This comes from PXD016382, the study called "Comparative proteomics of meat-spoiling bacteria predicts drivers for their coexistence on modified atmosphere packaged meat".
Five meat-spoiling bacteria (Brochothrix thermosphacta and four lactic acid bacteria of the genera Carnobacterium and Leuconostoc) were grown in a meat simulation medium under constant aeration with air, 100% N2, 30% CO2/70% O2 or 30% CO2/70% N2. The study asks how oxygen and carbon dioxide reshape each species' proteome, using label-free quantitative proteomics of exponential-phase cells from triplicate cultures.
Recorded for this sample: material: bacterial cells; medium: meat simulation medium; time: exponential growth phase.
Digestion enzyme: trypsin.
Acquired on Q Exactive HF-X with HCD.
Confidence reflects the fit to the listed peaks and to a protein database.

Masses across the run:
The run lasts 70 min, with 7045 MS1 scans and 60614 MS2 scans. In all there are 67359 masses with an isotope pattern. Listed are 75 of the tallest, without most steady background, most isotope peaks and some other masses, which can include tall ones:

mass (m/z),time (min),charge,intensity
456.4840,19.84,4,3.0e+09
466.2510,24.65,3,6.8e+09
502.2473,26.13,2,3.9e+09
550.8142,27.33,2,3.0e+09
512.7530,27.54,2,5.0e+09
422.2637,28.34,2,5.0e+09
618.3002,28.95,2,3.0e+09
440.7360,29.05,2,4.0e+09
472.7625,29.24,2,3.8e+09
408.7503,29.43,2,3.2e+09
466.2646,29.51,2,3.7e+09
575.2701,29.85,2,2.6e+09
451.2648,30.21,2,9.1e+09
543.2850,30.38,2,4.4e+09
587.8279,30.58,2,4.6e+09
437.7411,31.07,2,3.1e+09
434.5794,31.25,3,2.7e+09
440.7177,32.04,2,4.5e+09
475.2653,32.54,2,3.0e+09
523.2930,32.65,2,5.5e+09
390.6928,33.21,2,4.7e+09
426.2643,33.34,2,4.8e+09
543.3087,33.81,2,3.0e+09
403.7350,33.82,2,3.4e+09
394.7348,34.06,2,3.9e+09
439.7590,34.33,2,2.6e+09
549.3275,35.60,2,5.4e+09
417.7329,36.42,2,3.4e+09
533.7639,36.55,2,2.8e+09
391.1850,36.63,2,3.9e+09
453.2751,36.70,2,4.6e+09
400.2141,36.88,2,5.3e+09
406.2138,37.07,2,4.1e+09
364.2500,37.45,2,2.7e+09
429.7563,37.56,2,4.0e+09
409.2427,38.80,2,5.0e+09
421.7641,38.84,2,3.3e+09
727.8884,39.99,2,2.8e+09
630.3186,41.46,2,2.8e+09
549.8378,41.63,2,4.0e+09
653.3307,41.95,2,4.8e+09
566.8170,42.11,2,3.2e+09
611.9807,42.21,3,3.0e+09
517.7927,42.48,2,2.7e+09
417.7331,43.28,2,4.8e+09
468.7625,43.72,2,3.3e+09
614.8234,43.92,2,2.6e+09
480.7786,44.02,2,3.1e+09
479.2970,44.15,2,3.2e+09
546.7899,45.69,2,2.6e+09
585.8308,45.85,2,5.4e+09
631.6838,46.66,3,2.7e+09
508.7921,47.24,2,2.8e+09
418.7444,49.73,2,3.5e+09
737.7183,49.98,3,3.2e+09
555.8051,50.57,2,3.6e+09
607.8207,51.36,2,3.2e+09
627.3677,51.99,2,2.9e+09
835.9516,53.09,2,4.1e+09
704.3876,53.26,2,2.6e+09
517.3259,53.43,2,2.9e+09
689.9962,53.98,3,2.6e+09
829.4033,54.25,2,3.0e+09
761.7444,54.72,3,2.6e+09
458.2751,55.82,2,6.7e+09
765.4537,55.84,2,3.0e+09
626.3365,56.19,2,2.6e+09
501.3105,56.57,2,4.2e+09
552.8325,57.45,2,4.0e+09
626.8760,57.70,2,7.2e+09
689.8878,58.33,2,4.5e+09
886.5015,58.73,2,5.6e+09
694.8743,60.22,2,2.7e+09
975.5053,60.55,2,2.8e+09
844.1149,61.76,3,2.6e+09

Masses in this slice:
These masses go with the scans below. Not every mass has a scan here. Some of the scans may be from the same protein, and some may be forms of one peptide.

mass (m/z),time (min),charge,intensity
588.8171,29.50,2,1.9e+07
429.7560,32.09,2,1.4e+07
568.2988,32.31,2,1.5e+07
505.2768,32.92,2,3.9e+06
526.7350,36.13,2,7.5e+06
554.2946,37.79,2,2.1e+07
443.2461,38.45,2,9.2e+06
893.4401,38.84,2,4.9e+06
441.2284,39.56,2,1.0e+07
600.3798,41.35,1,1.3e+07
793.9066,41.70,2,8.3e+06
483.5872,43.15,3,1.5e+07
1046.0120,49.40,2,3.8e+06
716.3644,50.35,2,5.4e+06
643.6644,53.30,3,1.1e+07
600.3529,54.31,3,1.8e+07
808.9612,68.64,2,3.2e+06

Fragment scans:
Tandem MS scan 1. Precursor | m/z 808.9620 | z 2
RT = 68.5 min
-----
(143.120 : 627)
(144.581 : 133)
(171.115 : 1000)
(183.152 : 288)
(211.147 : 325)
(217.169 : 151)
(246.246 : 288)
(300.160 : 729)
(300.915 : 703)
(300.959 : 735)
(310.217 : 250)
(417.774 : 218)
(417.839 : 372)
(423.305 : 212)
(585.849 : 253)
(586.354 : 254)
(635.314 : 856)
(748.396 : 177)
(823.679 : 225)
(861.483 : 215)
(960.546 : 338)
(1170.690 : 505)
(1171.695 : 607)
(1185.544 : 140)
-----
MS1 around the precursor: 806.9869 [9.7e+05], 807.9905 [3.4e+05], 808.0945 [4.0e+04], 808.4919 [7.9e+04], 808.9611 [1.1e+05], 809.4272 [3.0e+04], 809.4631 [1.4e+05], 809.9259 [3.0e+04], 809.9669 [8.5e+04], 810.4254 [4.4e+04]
Interpreted peaks: 171.115 [b(2)]; 635.314 [y(5)]; 300.160 [b(3)]; 143.120 [a(2)]; 1171.695 [y(10) isotope]; 1170.690 [y(10)]; 960.546 [y(8)]; 211.147 [internal-PI]; 183.152 [internal-PI-CO]; 586.354 [y(10)^2 isotope]; 585.849 [y(10)^2]; 310.217 [internal-PIV]; 861.483 [y(7)]; 423.305 [internal-PIVI]; 748.396 [y(6)]
Proposed peptides:
- GLEFPIVILPEFDK, very high, 99%

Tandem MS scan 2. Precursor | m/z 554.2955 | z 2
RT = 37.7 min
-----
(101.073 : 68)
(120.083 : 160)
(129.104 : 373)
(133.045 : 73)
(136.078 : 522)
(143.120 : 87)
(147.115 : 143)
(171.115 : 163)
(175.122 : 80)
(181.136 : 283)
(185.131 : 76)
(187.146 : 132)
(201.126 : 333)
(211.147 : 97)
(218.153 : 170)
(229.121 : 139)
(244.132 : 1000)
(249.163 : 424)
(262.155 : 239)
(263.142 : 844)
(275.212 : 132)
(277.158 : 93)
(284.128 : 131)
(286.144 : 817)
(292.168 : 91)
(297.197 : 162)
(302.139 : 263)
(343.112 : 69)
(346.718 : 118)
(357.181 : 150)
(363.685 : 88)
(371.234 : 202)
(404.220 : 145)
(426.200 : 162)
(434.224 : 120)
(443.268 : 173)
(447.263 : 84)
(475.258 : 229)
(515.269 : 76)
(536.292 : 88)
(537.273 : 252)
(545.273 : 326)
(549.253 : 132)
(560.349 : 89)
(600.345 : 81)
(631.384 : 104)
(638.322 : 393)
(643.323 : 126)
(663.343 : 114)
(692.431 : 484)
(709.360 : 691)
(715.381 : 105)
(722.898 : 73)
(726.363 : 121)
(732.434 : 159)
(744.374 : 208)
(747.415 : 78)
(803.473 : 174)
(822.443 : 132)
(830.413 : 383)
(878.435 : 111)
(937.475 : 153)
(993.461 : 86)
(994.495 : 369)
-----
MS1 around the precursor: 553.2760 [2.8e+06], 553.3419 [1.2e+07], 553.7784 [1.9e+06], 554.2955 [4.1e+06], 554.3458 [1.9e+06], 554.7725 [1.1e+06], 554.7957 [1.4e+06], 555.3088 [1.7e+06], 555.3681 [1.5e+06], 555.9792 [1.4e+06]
Interpreted peaks: 286.144 [b(3)]; 709.360 [y(7)]; 136.078 [imm. Y]; 638.322 [y(6)]; 129.104 [y(1)-H2O]; 994.495 [y(10)]; 201.126 [y(2)-NH3]; 475.258 [y(5)]; 218.153 [y(2)]; 171.115 [b(2)]; 937.475 [y(9)]; 357.181 [internal-GDIA]; 404.220 [y(4)]; 147.115 [y(1)]; 822.443 [y(8)]; 143.120 [a(2)]
Proposed peptides:
- LGDIAYAGEAK, very high, 99%
Another precursor seems to contribute: TRADAQTLATALGDKK (3+), giving 275.212 [y(2)]; 447.263 [y(4)]; 560.349 [y(5)]; 631.384 [y(6)]; 643.323 [b(6)]; 732.434 [y(7)]; 744.374 [b(7)]; 803.473 [y(8)]

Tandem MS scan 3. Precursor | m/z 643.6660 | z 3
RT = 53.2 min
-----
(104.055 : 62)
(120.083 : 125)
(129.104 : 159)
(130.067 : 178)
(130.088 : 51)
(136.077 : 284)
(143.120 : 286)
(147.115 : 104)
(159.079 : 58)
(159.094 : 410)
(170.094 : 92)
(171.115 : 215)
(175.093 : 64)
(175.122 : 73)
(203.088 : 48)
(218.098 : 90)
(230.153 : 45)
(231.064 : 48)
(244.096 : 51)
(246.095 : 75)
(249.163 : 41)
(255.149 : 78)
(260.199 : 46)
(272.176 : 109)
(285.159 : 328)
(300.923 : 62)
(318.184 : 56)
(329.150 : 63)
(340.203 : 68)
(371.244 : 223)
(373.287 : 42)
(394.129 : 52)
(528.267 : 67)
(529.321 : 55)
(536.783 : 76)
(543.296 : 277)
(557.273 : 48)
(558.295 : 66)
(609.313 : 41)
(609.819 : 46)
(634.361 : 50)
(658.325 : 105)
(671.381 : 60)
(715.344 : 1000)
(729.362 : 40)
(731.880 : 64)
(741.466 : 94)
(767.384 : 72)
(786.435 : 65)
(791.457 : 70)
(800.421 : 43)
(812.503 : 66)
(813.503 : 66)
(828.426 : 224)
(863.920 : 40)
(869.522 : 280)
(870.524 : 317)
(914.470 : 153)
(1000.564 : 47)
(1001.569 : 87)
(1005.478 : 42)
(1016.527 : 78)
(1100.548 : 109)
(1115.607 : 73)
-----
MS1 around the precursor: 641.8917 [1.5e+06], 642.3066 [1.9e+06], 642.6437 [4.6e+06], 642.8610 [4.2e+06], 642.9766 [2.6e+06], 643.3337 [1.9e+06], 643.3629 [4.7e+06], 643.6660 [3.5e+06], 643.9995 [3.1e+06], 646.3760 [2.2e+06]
Interpreted peaks: 715.344 [y(7)]; 159.094 [imm. W]; 543.296 [y(5)]; 828.426 [y(8)]; 371.244 [y(3)]; 914.470 [b(8)]; 272.176 [y(2)]; 1100.548 [b(9)]; 658.325 [y(6)]; 255.149 [y(2)-NH3]; 175.122 [y(1)]; 558.295 [b(5)]; 329.150 [internal-NDV]; 671.381 [b(6)]; 230.153 [b(2)]; 800.421 [b(7)]
Proposed peptides:
- TKNDVLENWLGDGDVPR via the M+1 peak, moderate, 65%
- TKNDVLENWLGDGN[Deamidated]VPR via the M+1 peak, very low, 25%

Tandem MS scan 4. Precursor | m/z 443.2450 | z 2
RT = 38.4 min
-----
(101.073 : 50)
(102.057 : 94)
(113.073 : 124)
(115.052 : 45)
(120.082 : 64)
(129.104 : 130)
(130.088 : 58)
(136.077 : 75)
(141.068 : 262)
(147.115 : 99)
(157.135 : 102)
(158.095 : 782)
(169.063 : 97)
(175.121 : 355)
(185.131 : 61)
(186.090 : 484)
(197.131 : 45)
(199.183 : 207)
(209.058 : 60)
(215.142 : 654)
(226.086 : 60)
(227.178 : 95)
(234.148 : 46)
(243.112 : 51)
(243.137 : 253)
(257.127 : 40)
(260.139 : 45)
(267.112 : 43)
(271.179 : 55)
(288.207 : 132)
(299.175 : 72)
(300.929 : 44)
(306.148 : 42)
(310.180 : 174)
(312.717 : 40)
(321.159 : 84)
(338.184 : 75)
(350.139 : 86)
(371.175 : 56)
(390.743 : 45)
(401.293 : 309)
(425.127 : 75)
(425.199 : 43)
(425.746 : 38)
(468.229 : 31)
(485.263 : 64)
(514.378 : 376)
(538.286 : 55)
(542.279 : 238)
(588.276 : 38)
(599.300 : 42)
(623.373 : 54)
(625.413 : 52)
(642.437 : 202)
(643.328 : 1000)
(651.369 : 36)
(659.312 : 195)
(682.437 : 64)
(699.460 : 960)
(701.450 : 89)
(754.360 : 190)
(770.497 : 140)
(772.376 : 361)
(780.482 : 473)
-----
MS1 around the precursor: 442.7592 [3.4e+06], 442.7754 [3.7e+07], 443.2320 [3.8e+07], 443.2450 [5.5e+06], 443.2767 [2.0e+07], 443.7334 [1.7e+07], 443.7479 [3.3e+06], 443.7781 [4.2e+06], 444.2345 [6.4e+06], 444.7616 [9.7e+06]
Interpreted peaks: 199.183 [a(2)]; 659.312 [y(5)]; 310.180 [y(2)]; 129.104 [y(1)-H2O]; 147.115 [y(1)]; 227.178 [b(2)]; 136.077 [imm. Y]; 130.088 [y(1)-NH3]; 588.276 [y(4)]
Proposed peptides:
- ILAYDYK, high, 90%
Another precursor seems to contribute: NAGQIILR (2+), giving 175.121 [y(1)]; 186.090 [b(2)]; 243.112 [b(3)]; 288.207 [y(2)]; 371.175 [b(4)]; 401.293 [y(3)]; 514.378 [y(4)]; 642.437 [y(5)]; 699.460 [y(6)]; 770.497 [y(7)]

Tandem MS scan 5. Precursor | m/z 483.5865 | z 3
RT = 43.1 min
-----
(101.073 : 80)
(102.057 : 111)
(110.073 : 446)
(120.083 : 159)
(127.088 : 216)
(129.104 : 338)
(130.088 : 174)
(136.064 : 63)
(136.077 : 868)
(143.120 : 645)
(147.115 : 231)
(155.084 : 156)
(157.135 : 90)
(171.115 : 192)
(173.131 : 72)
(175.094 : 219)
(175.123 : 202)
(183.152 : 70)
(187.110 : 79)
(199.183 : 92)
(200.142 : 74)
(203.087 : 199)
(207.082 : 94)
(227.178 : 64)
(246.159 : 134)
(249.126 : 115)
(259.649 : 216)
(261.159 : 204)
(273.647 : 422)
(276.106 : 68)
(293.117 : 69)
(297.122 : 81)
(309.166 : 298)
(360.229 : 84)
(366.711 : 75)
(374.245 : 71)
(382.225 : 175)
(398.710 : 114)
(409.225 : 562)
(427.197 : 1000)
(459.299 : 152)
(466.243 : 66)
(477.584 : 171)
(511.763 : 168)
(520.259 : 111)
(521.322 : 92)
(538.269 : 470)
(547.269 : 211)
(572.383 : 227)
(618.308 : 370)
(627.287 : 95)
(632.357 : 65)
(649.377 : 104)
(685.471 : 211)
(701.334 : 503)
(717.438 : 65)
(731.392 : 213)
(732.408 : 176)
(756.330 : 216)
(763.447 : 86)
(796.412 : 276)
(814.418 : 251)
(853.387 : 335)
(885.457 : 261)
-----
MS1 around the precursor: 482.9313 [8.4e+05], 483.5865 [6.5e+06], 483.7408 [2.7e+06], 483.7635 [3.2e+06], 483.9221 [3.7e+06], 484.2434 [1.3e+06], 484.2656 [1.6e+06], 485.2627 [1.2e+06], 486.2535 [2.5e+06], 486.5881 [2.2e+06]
Interpreted peaks: 136.077 [imm. Y]; 409.225 [y(3)]; 701.334 [y(5)]; 538.269 [y(4)]; 110.073 [imm. H]; 273.647 [b(5)-H2O^2]; 618.308 [b(6)-NH3]; 309.166 [b(6)-H2O^2]; 796.412 [y(6)-H2O]; 885.457 [y(7)]; 814.418 [y(6)]; 731.392 [b(7)-NH3]; 547.269 [b(5)-NH3]; 175.123 [y(1)]; 477.584 [parent-H2O^3]; 511.763 [y(8)^2]; 246.159 [y(2)]; 398.710 [y(6)-H2O^2]; 520.259 [y(4)-H2O]; 102.057 [imm. E]; 297.122 [b(3)-NH3]; 101.073 [a(1)]; 293.117 [internal-YE]
Proposed peptides:
- QANLHALYEYAR, very high, 99%

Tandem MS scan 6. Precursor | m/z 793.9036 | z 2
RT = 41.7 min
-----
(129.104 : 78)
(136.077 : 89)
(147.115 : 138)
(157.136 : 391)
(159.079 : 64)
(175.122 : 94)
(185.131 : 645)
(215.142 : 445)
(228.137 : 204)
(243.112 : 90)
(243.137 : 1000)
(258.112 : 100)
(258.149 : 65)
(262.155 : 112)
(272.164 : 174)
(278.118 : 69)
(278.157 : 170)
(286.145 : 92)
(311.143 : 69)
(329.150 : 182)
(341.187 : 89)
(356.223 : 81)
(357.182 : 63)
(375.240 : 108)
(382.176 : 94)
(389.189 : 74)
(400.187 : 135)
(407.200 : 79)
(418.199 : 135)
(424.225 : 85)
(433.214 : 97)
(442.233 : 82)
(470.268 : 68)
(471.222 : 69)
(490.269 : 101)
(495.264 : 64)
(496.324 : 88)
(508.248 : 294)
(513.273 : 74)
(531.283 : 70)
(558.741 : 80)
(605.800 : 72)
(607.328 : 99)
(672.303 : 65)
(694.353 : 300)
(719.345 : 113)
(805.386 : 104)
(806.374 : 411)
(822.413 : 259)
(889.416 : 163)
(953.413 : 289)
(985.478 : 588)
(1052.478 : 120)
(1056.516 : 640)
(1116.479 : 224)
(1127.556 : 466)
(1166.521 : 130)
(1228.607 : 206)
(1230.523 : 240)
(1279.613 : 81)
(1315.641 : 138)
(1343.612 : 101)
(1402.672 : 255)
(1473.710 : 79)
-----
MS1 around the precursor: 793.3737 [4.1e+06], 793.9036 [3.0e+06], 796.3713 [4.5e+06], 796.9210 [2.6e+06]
Interpreted peaks: 185.131 [b(2)]; 1056.516 [y(9)]; 985.478 [y(8)]; 1127.556 [y(10)]; 157.136 [a(2)]; 694.353 [y(6)]; 508.248 [y(4)]; 822.413 [y(7)]; 1402.672 [y(13)]; 1228.607 [y(11)]; 272.164 [b(3)]; 278.157 [y(2)]; 1315.641 [y(12)]; 147.115 [y(1)]; 805.386 [y(7)-NH3]; 341.187 [b(4)-H2O]; 136.077 [imm. Y]; 442.233 [b(5)-H2O]; 407.200 [y(3)]; 1473.710 [y(14)]; 129.104 [y(1)-H2O]; 389.189 [y(3)-H2O]; 513.273 [b(6)-H2O]; 605.800 [y(11)-H2O^2]; 531.283 [b(6)]; 159.079 [internal-AS]
Proposed peptides:
- IASSTAAYQSVTEMK, very high, 99%

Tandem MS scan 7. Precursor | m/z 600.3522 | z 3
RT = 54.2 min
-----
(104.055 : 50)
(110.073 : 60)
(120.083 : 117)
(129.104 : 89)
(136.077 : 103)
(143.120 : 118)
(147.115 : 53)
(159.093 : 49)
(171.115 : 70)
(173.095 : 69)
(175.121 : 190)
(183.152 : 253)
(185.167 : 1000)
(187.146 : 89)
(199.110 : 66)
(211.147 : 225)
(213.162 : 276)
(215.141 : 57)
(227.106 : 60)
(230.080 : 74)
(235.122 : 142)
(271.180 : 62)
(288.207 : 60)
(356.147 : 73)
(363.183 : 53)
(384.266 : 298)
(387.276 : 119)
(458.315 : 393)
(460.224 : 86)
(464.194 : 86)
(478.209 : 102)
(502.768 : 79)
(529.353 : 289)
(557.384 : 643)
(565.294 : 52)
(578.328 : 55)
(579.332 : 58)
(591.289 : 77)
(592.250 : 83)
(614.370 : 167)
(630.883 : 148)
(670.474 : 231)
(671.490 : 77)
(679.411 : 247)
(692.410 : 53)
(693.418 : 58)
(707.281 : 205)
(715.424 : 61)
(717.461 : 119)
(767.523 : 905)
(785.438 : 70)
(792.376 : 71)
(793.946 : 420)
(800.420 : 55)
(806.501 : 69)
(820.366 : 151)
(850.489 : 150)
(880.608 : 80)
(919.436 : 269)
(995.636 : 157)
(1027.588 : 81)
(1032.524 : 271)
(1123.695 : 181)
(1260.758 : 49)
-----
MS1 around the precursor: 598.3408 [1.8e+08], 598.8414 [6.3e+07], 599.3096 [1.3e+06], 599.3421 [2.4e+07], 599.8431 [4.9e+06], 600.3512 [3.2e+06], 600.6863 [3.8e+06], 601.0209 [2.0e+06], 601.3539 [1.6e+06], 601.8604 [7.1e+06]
Interpreted peaks: 185.167 [a(2)]; 767.523 [y(7)]; 557.384 [y(5)]; 793.946 [y(14)^2]; 458.315 [y(4)]; 384.266 [y(7)^2]; 213.162 [b(2)]; 1032.524 [b(9)]; 919.436 [b(8)]; 183.152 [internal-IP-CO]; 679.411 [y(12)^2]; 670.474 [y(6)]; 211.147 [internal-IP]; 175.121 [y(1)]; 1123.695 [y(10)]; 995.636 [y(9)]; 850.489 [y(15)^2]; 630.883 [y(11)^2]; 235.122 [internal-PH]; 387.276 [y(3)]; 143.120 [internal-VA-CO]; 478.209 [internal-PHQD]; 464.194 [internal-DNPH]; 460.224 [b(8)^2]; 880.608 [y(8)]; 230.080 [internal-DN]; 171.115 [internal-VA]; 785.438 [y(14)-NH3^2]; 271.180 [y(2)-NH3]; 288.207 [y(2)]; 110.073 [imm. H]; 363.183 [internal-PHQ]; 565.294 [b(10)^2]; 1260.758 [y(11)]
Proposed peptides:
- VIDNPHQDIPLVAVLR, very high, 99%

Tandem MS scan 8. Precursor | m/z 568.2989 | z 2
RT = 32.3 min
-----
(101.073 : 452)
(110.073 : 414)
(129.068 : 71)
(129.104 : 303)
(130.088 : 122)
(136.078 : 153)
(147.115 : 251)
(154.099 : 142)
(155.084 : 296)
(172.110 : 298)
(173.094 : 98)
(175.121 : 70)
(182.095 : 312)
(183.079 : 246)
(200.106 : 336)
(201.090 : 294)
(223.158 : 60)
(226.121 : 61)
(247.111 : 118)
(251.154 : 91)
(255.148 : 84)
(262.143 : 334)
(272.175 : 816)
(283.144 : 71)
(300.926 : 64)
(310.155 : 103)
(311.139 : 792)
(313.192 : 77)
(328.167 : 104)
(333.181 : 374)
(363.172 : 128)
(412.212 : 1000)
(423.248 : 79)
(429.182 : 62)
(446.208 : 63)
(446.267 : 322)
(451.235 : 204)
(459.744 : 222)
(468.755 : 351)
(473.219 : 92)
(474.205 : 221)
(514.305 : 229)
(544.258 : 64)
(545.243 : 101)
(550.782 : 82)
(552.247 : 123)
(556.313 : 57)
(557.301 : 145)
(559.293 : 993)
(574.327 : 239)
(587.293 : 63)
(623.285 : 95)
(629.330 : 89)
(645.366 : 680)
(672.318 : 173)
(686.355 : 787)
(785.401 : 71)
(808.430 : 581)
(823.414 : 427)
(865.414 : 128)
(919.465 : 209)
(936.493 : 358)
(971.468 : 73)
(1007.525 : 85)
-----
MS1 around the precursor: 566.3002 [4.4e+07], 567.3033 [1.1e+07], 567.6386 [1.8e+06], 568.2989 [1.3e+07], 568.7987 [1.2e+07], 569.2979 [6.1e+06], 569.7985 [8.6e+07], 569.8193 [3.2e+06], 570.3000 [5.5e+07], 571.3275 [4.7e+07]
Interpreted peaks: 559.293 [parent-H2O^2]; 311.139 [b(3)-NH3]; 645.366 [y(6)]; 808.430 [y(7)]; 101.073 [a(1)]; 333.181 [y(3)]; 936.493 [y(8)]; 200.106 [b(2)]; 262.143 [y(2)]; 446.267 [y(4)]; 182.095 [b(2)-H2O]; 129.104 [y(1)-H2O]; 172.110 [a(2)]; 147.115 [y(1)]; 183.079 [b(2)-NH3]; 574.327 [y(5)]; 459.744 [y(8)-H2O^2]; 474.205 [b(4)-NH3]; 919.465 [y(8)-NH3]; 672.318 [b(6)-H2O]; 136.078 [imm. Y]; 557.301 [y(5)-NH3]; 363.172 [internal-AQY]; 130.088 [y(1)-NH3]; 328.167 [b(3)]; 310.155 [b(3)-H2O]; 545.243 [b(5)-NH3]; 473.219 [b(4)-H2O]; 1007.525 [y(9)]; 313.192 [internal-AQL]; 971.468 [b(9)-H2O]; 785.401 [b(7)-H2O]; 544.258 [b(5)-H2O]; 556.313 [y(5)-H2O]
Proposed peptides:
- QAQYAQLADK, very high, 99%

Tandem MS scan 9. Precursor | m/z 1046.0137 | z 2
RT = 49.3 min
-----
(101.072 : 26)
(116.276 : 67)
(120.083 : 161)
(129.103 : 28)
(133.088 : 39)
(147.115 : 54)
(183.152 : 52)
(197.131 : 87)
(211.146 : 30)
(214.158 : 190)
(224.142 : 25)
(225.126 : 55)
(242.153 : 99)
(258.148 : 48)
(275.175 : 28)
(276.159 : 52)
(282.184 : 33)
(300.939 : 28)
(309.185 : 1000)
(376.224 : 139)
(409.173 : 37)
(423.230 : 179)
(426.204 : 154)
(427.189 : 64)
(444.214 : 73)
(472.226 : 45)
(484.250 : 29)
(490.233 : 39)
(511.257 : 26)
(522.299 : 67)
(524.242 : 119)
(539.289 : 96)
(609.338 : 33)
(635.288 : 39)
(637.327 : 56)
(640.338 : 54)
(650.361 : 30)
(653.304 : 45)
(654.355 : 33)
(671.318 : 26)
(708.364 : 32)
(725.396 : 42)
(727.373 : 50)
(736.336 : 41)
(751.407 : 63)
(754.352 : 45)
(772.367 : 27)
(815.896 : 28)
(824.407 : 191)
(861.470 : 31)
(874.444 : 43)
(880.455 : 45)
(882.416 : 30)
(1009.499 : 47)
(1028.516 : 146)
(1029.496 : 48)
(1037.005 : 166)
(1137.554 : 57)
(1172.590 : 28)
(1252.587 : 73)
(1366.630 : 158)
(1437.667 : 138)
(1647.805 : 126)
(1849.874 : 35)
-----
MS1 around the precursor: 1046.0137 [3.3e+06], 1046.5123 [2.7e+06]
Interpreted peaks: 824.407 [y(14)^2]; 214.158 [a(2)]; 423.230 [y(3)]; 1037.005 [parent-H2O^2]; 120.083 [imm. F]; 1366.630 [y(11)]; 426.204 [b(4)-H2O]; 1437.667 [y(12)]; 1647.805 [y(14)]; 524.242 [b(5)-NH3]; 242.153 [b(2)]; 444.214 [b(4)]; 1252.587 [y(10)]; 522.299 [y(4)]; 427.189 [b(4)-NH3]; 751.407 [y(6)]; 1137.554 [y(9)]; 637.327 [b(6)-NH3]; 225.126 [b(2)-NH3]; 147.115 [y(1)]; 276.159 [y(2)]; 183.152 [internal-PL-CO]; 258.148 [y(2)-H2O]; 1009.499 [y(8)]; 880.455 [y(7)]; 725.396 [b(7)]; 1849.874 [y(16)]; 282.184 [internal-PLA]; 654.355 [b(6)]; 708.364 [b(7)-NH3]; 650.361 [y(5)]; 211.146 [internal-PL]; 129.103 [y(1)-H2O]; 815.896 [y(14)-NH3^2]; 511.257 [internal-PLAND]; 101.072 [a(1)]; 224.142 [b(2)-H2O]
Proposed peptides:
- QISDPLANDQEETQVFEK, very high, 99%

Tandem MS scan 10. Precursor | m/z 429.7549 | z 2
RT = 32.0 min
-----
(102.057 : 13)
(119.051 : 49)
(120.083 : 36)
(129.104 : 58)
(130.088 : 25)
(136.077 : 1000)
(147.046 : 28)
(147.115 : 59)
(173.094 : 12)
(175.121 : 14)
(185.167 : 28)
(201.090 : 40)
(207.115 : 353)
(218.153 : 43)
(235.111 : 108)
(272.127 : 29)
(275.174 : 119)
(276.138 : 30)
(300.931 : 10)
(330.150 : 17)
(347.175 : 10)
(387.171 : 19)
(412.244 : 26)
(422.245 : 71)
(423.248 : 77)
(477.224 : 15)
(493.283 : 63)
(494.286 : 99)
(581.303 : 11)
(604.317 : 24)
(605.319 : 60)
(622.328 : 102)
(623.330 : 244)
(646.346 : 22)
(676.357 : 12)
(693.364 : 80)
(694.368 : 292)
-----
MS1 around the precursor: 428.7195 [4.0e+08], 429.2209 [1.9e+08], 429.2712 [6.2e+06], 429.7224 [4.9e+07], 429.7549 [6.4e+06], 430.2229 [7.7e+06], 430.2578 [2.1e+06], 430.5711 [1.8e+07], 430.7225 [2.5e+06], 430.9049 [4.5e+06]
Interpreted peaks: 694.368 [b(6)-H2O]; 275.174 [y(2)]; 147.115 [y(1)]; 129.104 [y(1)-H2O]; 185.167 [a(2)]; 130.088 [y(1)-NH3]; 646.346 [y(5)]
Proposed peptides:
- VIEELQK, high, 90%
- VIEEIQK, very low, 5%
The sequence fits with Ile and with Leu.

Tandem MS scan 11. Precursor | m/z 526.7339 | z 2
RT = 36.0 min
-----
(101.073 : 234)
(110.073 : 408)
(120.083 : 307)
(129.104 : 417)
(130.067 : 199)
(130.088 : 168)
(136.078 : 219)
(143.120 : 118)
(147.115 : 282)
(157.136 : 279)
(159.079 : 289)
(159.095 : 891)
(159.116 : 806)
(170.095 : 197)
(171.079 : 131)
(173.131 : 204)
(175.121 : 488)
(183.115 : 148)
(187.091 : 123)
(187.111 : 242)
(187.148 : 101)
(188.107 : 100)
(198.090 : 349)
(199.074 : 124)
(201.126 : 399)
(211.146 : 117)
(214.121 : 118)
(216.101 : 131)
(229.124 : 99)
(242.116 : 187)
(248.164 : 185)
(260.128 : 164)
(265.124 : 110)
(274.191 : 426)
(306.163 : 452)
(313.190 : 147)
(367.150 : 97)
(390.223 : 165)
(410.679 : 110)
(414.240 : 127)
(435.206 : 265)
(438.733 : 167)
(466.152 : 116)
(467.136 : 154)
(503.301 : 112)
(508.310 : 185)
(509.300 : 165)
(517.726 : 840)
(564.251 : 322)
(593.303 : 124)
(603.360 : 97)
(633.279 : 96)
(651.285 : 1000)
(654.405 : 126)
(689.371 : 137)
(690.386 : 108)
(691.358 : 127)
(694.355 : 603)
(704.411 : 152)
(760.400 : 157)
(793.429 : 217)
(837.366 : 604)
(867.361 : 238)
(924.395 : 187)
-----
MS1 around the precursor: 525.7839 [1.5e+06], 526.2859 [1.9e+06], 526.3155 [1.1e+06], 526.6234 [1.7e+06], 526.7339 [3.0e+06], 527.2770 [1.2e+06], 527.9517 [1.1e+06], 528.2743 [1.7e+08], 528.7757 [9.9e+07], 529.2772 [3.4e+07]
Interpreted peaks: 651.285 [y(5)]; 159.095 [imm. W]; 517.726 [parent-H2O^2]; 837.366 [y(6)]; 175.121 [y(1)]; 306.163 [y(2)]; 198.090 [b(2)-H2O]; 564.251 [y(4)]; 435.206 [y(3)]; 101.073 [a(1)]; 924.395 [y(7)]; 216.101 [b(2)]; 199.074 [b(2)-NH3]; 188.107 [a(2)]; 633.279 [y(5)-H2O]
Proposed peptides:
- QSWSEEMR, very high, 99%

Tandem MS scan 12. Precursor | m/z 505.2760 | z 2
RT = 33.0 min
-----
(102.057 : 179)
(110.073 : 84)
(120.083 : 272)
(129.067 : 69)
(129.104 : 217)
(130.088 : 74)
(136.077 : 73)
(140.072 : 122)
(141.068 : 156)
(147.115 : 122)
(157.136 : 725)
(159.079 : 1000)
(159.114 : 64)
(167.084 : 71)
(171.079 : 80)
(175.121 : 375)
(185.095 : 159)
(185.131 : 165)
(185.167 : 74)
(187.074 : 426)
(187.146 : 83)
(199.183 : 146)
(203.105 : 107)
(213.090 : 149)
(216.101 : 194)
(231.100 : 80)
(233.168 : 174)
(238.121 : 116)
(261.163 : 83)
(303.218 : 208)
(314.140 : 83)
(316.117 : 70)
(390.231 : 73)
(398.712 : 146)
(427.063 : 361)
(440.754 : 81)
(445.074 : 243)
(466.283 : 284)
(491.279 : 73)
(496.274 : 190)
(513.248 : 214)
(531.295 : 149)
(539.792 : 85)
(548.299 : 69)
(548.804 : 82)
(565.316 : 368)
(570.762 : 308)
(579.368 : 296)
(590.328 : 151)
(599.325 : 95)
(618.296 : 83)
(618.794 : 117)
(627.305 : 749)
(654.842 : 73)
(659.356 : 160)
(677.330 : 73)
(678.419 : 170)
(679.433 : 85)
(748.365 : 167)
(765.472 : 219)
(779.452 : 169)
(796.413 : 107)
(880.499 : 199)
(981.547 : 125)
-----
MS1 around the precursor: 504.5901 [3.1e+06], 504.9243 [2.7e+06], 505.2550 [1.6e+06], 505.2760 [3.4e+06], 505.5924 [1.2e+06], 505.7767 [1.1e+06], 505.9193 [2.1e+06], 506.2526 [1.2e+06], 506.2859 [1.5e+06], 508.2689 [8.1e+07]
Interpreted peaks: 565.316 [y(4)]; 120.083 [imm. F]; 129.104 [y(1)-H2O]; 303.218 [y(2)]; 880.499 [y(7)]; 496.274 [parent-H2O^2]; 102.057 [a(1)]; 779.452 [y(6)]; 213.090 [b(2)-H2O]; 147.115 [y(1)]; 203.105 [a(2)]; 314.140 [b(3)-H2O]; 440.754 [y(7)^2]; 231.100 [b(2)]; 130.088 [y(1)-NH3]; 390.231 [y(6)^2]
Proposed peptides:
- ETTLFDRK, moderate, 80%
- none of these, very low, 20%
Another precursor seems to contribute: DAETNTDSVIYKR (3+), giving 175.121 [y(1)]; 187.074 [b(2)]; 316.117 [b(3)]; 466.283 [y(3)]; 579.368 [y(4)]; 765.472 [y(6)]; 981.547 [y(8)]

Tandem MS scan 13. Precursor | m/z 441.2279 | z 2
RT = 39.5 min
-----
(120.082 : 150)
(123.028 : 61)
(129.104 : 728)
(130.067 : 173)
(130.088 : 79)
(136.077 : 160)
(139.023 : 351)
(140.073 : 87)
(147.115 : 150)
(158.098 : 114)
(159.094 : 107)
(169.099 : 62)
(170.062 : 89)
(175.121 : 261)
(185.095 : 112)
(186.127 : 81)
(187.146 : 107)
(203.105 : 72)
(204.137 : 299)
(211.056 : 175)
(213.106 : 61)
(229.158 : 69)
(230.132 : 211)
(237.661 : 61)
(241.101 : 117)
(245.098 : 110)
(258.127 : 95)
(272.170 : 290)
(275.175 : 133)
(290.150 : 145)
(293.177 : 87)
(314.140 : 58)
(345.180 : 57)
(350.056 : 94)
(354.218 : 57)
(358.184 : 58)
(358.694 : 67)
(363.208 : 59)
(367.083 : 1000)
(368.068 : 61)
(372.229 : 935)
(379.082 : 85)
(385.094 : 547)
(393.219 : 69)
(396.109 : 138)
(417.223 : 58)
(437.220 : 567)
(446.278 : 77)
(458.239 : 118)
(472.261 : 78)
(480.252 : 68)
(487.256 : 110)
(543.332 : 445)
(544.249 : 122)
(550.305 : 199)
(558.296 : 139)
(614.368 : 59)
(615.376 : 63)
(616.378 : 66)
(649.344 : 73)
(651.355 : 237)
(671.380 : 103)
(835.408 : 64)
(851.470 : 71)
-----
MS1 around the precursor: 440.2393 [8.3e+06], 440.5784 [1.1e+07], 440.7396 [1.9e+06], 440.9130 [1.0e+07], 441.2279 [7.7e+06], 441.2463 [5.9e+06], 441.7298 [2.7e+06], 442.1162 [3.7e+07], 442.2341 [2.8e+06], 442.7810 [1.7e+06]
Interpreted peaks: 437.220 [y(3)]; 175.121 [y(1)]; 651.355 [y(5)]; 550.305 [y(4)]; 120.082 [imm. F]; 290.150 [y(2)]; 203.105 [a(2)]; 314.140 [b(3)-H2O]
Proposed peptides:
- ETTLFDR, very high, 99%
Another precursor seems to contribute: IKYPM[Oxidation]LADPAGK (3+), giving 147.115 [y(1)]; 204.137 [y(2)]; 275.175 [y(3)]; 372.229 [y(4)]; 487.256 [y(5)]; 558.296 [y(6)]; 649.344 [b(5)]; 671.380 [y(7)]

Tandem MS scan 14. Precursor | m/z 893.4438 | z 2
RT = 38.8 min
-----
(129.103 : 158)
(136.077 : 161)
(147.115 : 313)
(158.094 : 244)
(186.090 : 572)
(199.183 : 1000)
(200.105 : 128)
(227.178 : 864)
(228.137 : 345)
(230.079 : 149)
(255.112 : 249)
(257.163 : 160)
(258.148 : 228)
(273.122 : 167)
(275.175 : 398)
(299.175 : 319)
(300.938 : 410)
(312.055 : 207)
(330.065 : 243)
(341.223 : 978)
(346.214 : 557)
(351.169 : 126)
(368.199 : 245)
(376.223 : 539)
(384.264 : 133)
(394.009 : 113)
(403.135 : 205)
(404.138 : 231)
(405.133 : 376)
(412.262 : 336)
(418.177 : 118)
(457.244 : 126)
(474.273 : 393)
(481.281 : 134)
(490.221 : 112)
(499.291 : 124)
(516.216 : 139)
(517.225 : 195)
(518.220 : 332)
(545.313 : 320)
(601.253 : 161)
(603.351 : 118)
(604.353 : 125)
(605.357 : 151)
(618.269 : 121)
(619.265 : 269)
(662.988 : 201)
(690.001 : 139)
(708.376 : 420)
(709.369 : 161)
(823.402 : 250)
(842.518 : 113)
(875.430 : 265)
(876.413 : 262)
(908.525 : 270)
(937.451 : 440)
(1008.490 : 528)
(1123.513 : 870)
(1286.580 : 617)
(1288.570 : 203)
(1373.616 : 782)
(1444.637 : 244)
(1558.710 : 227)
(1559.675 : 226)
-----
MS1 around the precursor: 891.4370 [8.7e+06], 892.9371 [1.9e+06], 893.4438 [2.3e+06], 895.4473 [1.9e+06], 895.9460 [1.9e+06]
Interpreted peaks: 199.183 [a(2)]; 341.223 [b(3)]; 1123.513 [y(10)]; 227.178 [b(2)]; 1373.616 [y(12)]; 1286.580 [y(11)]; 186.090 [internal-NA]; 346.214 [y(3)]; 1008.490 [y(9)]; 937.451 [y(8)]; 708.376 [y(6)]; 275.175 [y(2)]; 474.273 [y(4)]; 228.137 [internal-LN]; 412.262 [b(4)]; 545.313 [y(5)]; 299.175 [internal-LNA]; 147.115 [y(1)]; 823.402 [y(7)]; 255.112 [internal-NAS-H2O]; 1444.637 [y(13)]; 158.094 [internal-NA-CO]; 258.148 [y(2)-NH3]; 1558.710 [y(14)]; 273.122 [internal-NAS]; 136.077 [imm. Y]; 257.163 [y(2)-H2O]; 129.103 [y(1)-H2O]; 230.079 [internal-ND]; 481.281 [b(5)-H2O]; 384.264 [a(4)]; 200.105 [internal-AQ]; 457.244 [y(4)-NH3]; 499.291 [b(5)]
Proposed peptides:
- ILNASYDANDYAQAQK via the M+1 peak, very high, 99%

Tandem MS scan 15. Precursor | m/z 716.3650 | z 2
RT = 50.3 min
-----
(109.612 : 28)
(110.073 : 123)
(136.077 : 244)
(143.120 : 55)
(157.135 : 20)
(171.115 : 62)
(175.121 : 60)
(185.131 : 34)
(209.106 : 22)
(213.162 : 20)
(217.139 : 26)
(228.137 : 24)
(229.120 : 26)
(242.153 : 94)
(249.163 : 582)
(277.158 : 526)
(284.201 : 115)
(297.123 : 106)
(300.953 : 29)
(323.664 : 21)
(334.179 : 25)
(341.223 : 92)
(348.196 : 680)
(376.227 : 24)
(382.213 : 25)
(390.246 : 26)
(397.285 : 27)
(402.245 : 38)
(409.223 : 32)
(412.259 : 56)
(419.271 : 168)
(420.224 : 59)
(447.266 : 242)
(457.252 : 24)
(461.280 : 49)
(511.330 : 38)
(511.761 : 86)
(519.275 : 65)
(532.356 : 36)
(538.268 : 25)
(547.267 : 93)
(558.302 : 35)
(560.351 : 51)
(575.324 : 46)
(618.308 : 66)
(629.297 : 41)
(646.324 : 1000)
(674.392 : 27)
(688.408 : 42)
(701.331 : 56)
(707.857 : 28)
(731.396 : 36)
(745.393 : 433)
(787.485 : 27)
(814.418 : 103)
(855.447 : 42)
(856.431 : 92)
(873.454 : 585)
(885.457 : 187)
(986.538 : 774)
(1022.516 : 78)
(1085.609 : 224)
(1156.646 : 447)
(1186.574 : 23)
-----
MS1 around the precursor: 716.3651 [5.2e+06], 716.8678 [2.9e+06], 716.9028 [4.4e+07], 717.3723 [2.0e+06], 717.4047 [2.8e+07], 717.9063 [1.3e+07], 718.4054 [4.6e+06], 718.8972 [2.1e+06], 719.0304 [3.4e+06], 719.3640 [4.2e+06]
Relative to scan 5, this peptide measures about 17.02 Da lighter. Shared peaks include scan 5's y(1), y(3), y(4), y(5), y(6), y(7) and y(8)^2.
Interpreted peaks: 136.077 [imm. Y]; 885.457 [y(7)]; 110.073 [imm. H]; 297.123 [b(3)]; 814.418 [y(6)]; 547.267 [b(5)]; 511.761 [y(8)^2]; 1022.516 [y(8)]; 618.308 [b(6)]; 519.275 [a(5)]; 175.121 [y(1)]; 701.331 [y(5)]; 629.297 [b(11)^2]; 731.396 [b(7)]; 409.223 [y(3)]; 707.857 [parent-NH3^2]; 538.268 [y(4)]; 1186.574 [b(10)]
Proposed peptides:
- [Gln->pyro-Glu]-QANLHALYEYAR, very high, 99%
Another precursor seems to contribute: YIAVLQVPETSGR (2+), giving 277.158 [b(2)]; 348.196 [b(3)]; 420.224 [y(4)]; 447.266 [b(4)]; 560.351 [b(5)]; 646.324 [y(6)]; 688.408 [b(6)]; 745.393 [y(7)]; 787.485 [b(7)]; 873.454 [y(8)]; 986.538 [y(9)]; 1085.609 [y(10)]; 1156.646 [y(11)]

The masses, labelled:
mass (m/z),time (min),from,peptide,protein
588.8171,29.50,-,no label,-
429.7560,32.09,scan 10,VIEELQK,addA
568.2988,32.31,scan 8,QAQYAQLADK,addA
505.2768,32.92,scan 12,ETTLFDRK (uncertain),"addA, if the peptide is right"
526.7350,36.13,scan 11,QSWSEEMR,addA
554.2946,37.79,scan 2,LGDIAYAGEAK,addA
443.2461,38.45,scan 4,ILAYDYK,addA
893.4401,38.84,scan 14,ILNASYDANDYAQAQK via the M+1 peak,addA
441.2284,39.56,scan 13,ETTLFDR,addA
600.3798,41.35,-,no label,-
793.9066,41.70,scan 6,IASSTAAYQSVTEMK,addA
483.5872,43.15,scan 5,QANLHALYEYAR,addA
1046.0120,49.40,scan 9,QISDPLANDQEETQVFEK,addA
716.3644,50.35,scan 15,[Gln->pyro-Glu]-QANLHALYEYAR,addA
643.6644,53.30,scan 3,TKNDVLENWLGDGDVPR via the M+1 peak (uncertain),-
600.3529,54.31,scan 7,VIDNPHQDIPLVAVLR,addA
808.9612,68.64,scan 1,GLEFPIVILPEFDK,addA

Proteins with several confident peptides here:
- Scans 1, 2, 4, 5, 6, 7, 8, 9, 10, 11, 13, 14 and 15: 12 peptides of ATP-dependent helicase/nuclease subunit A (addA, A0A9Q3SWN8). These scans cover residues 493-503, 526-543, 545-554, 560-566, 628-643, 726-737, 786-799, 846-853, 973-995, 998-1012 and 1188-1194 of its 1242 residues. Scan 12 may belong here too.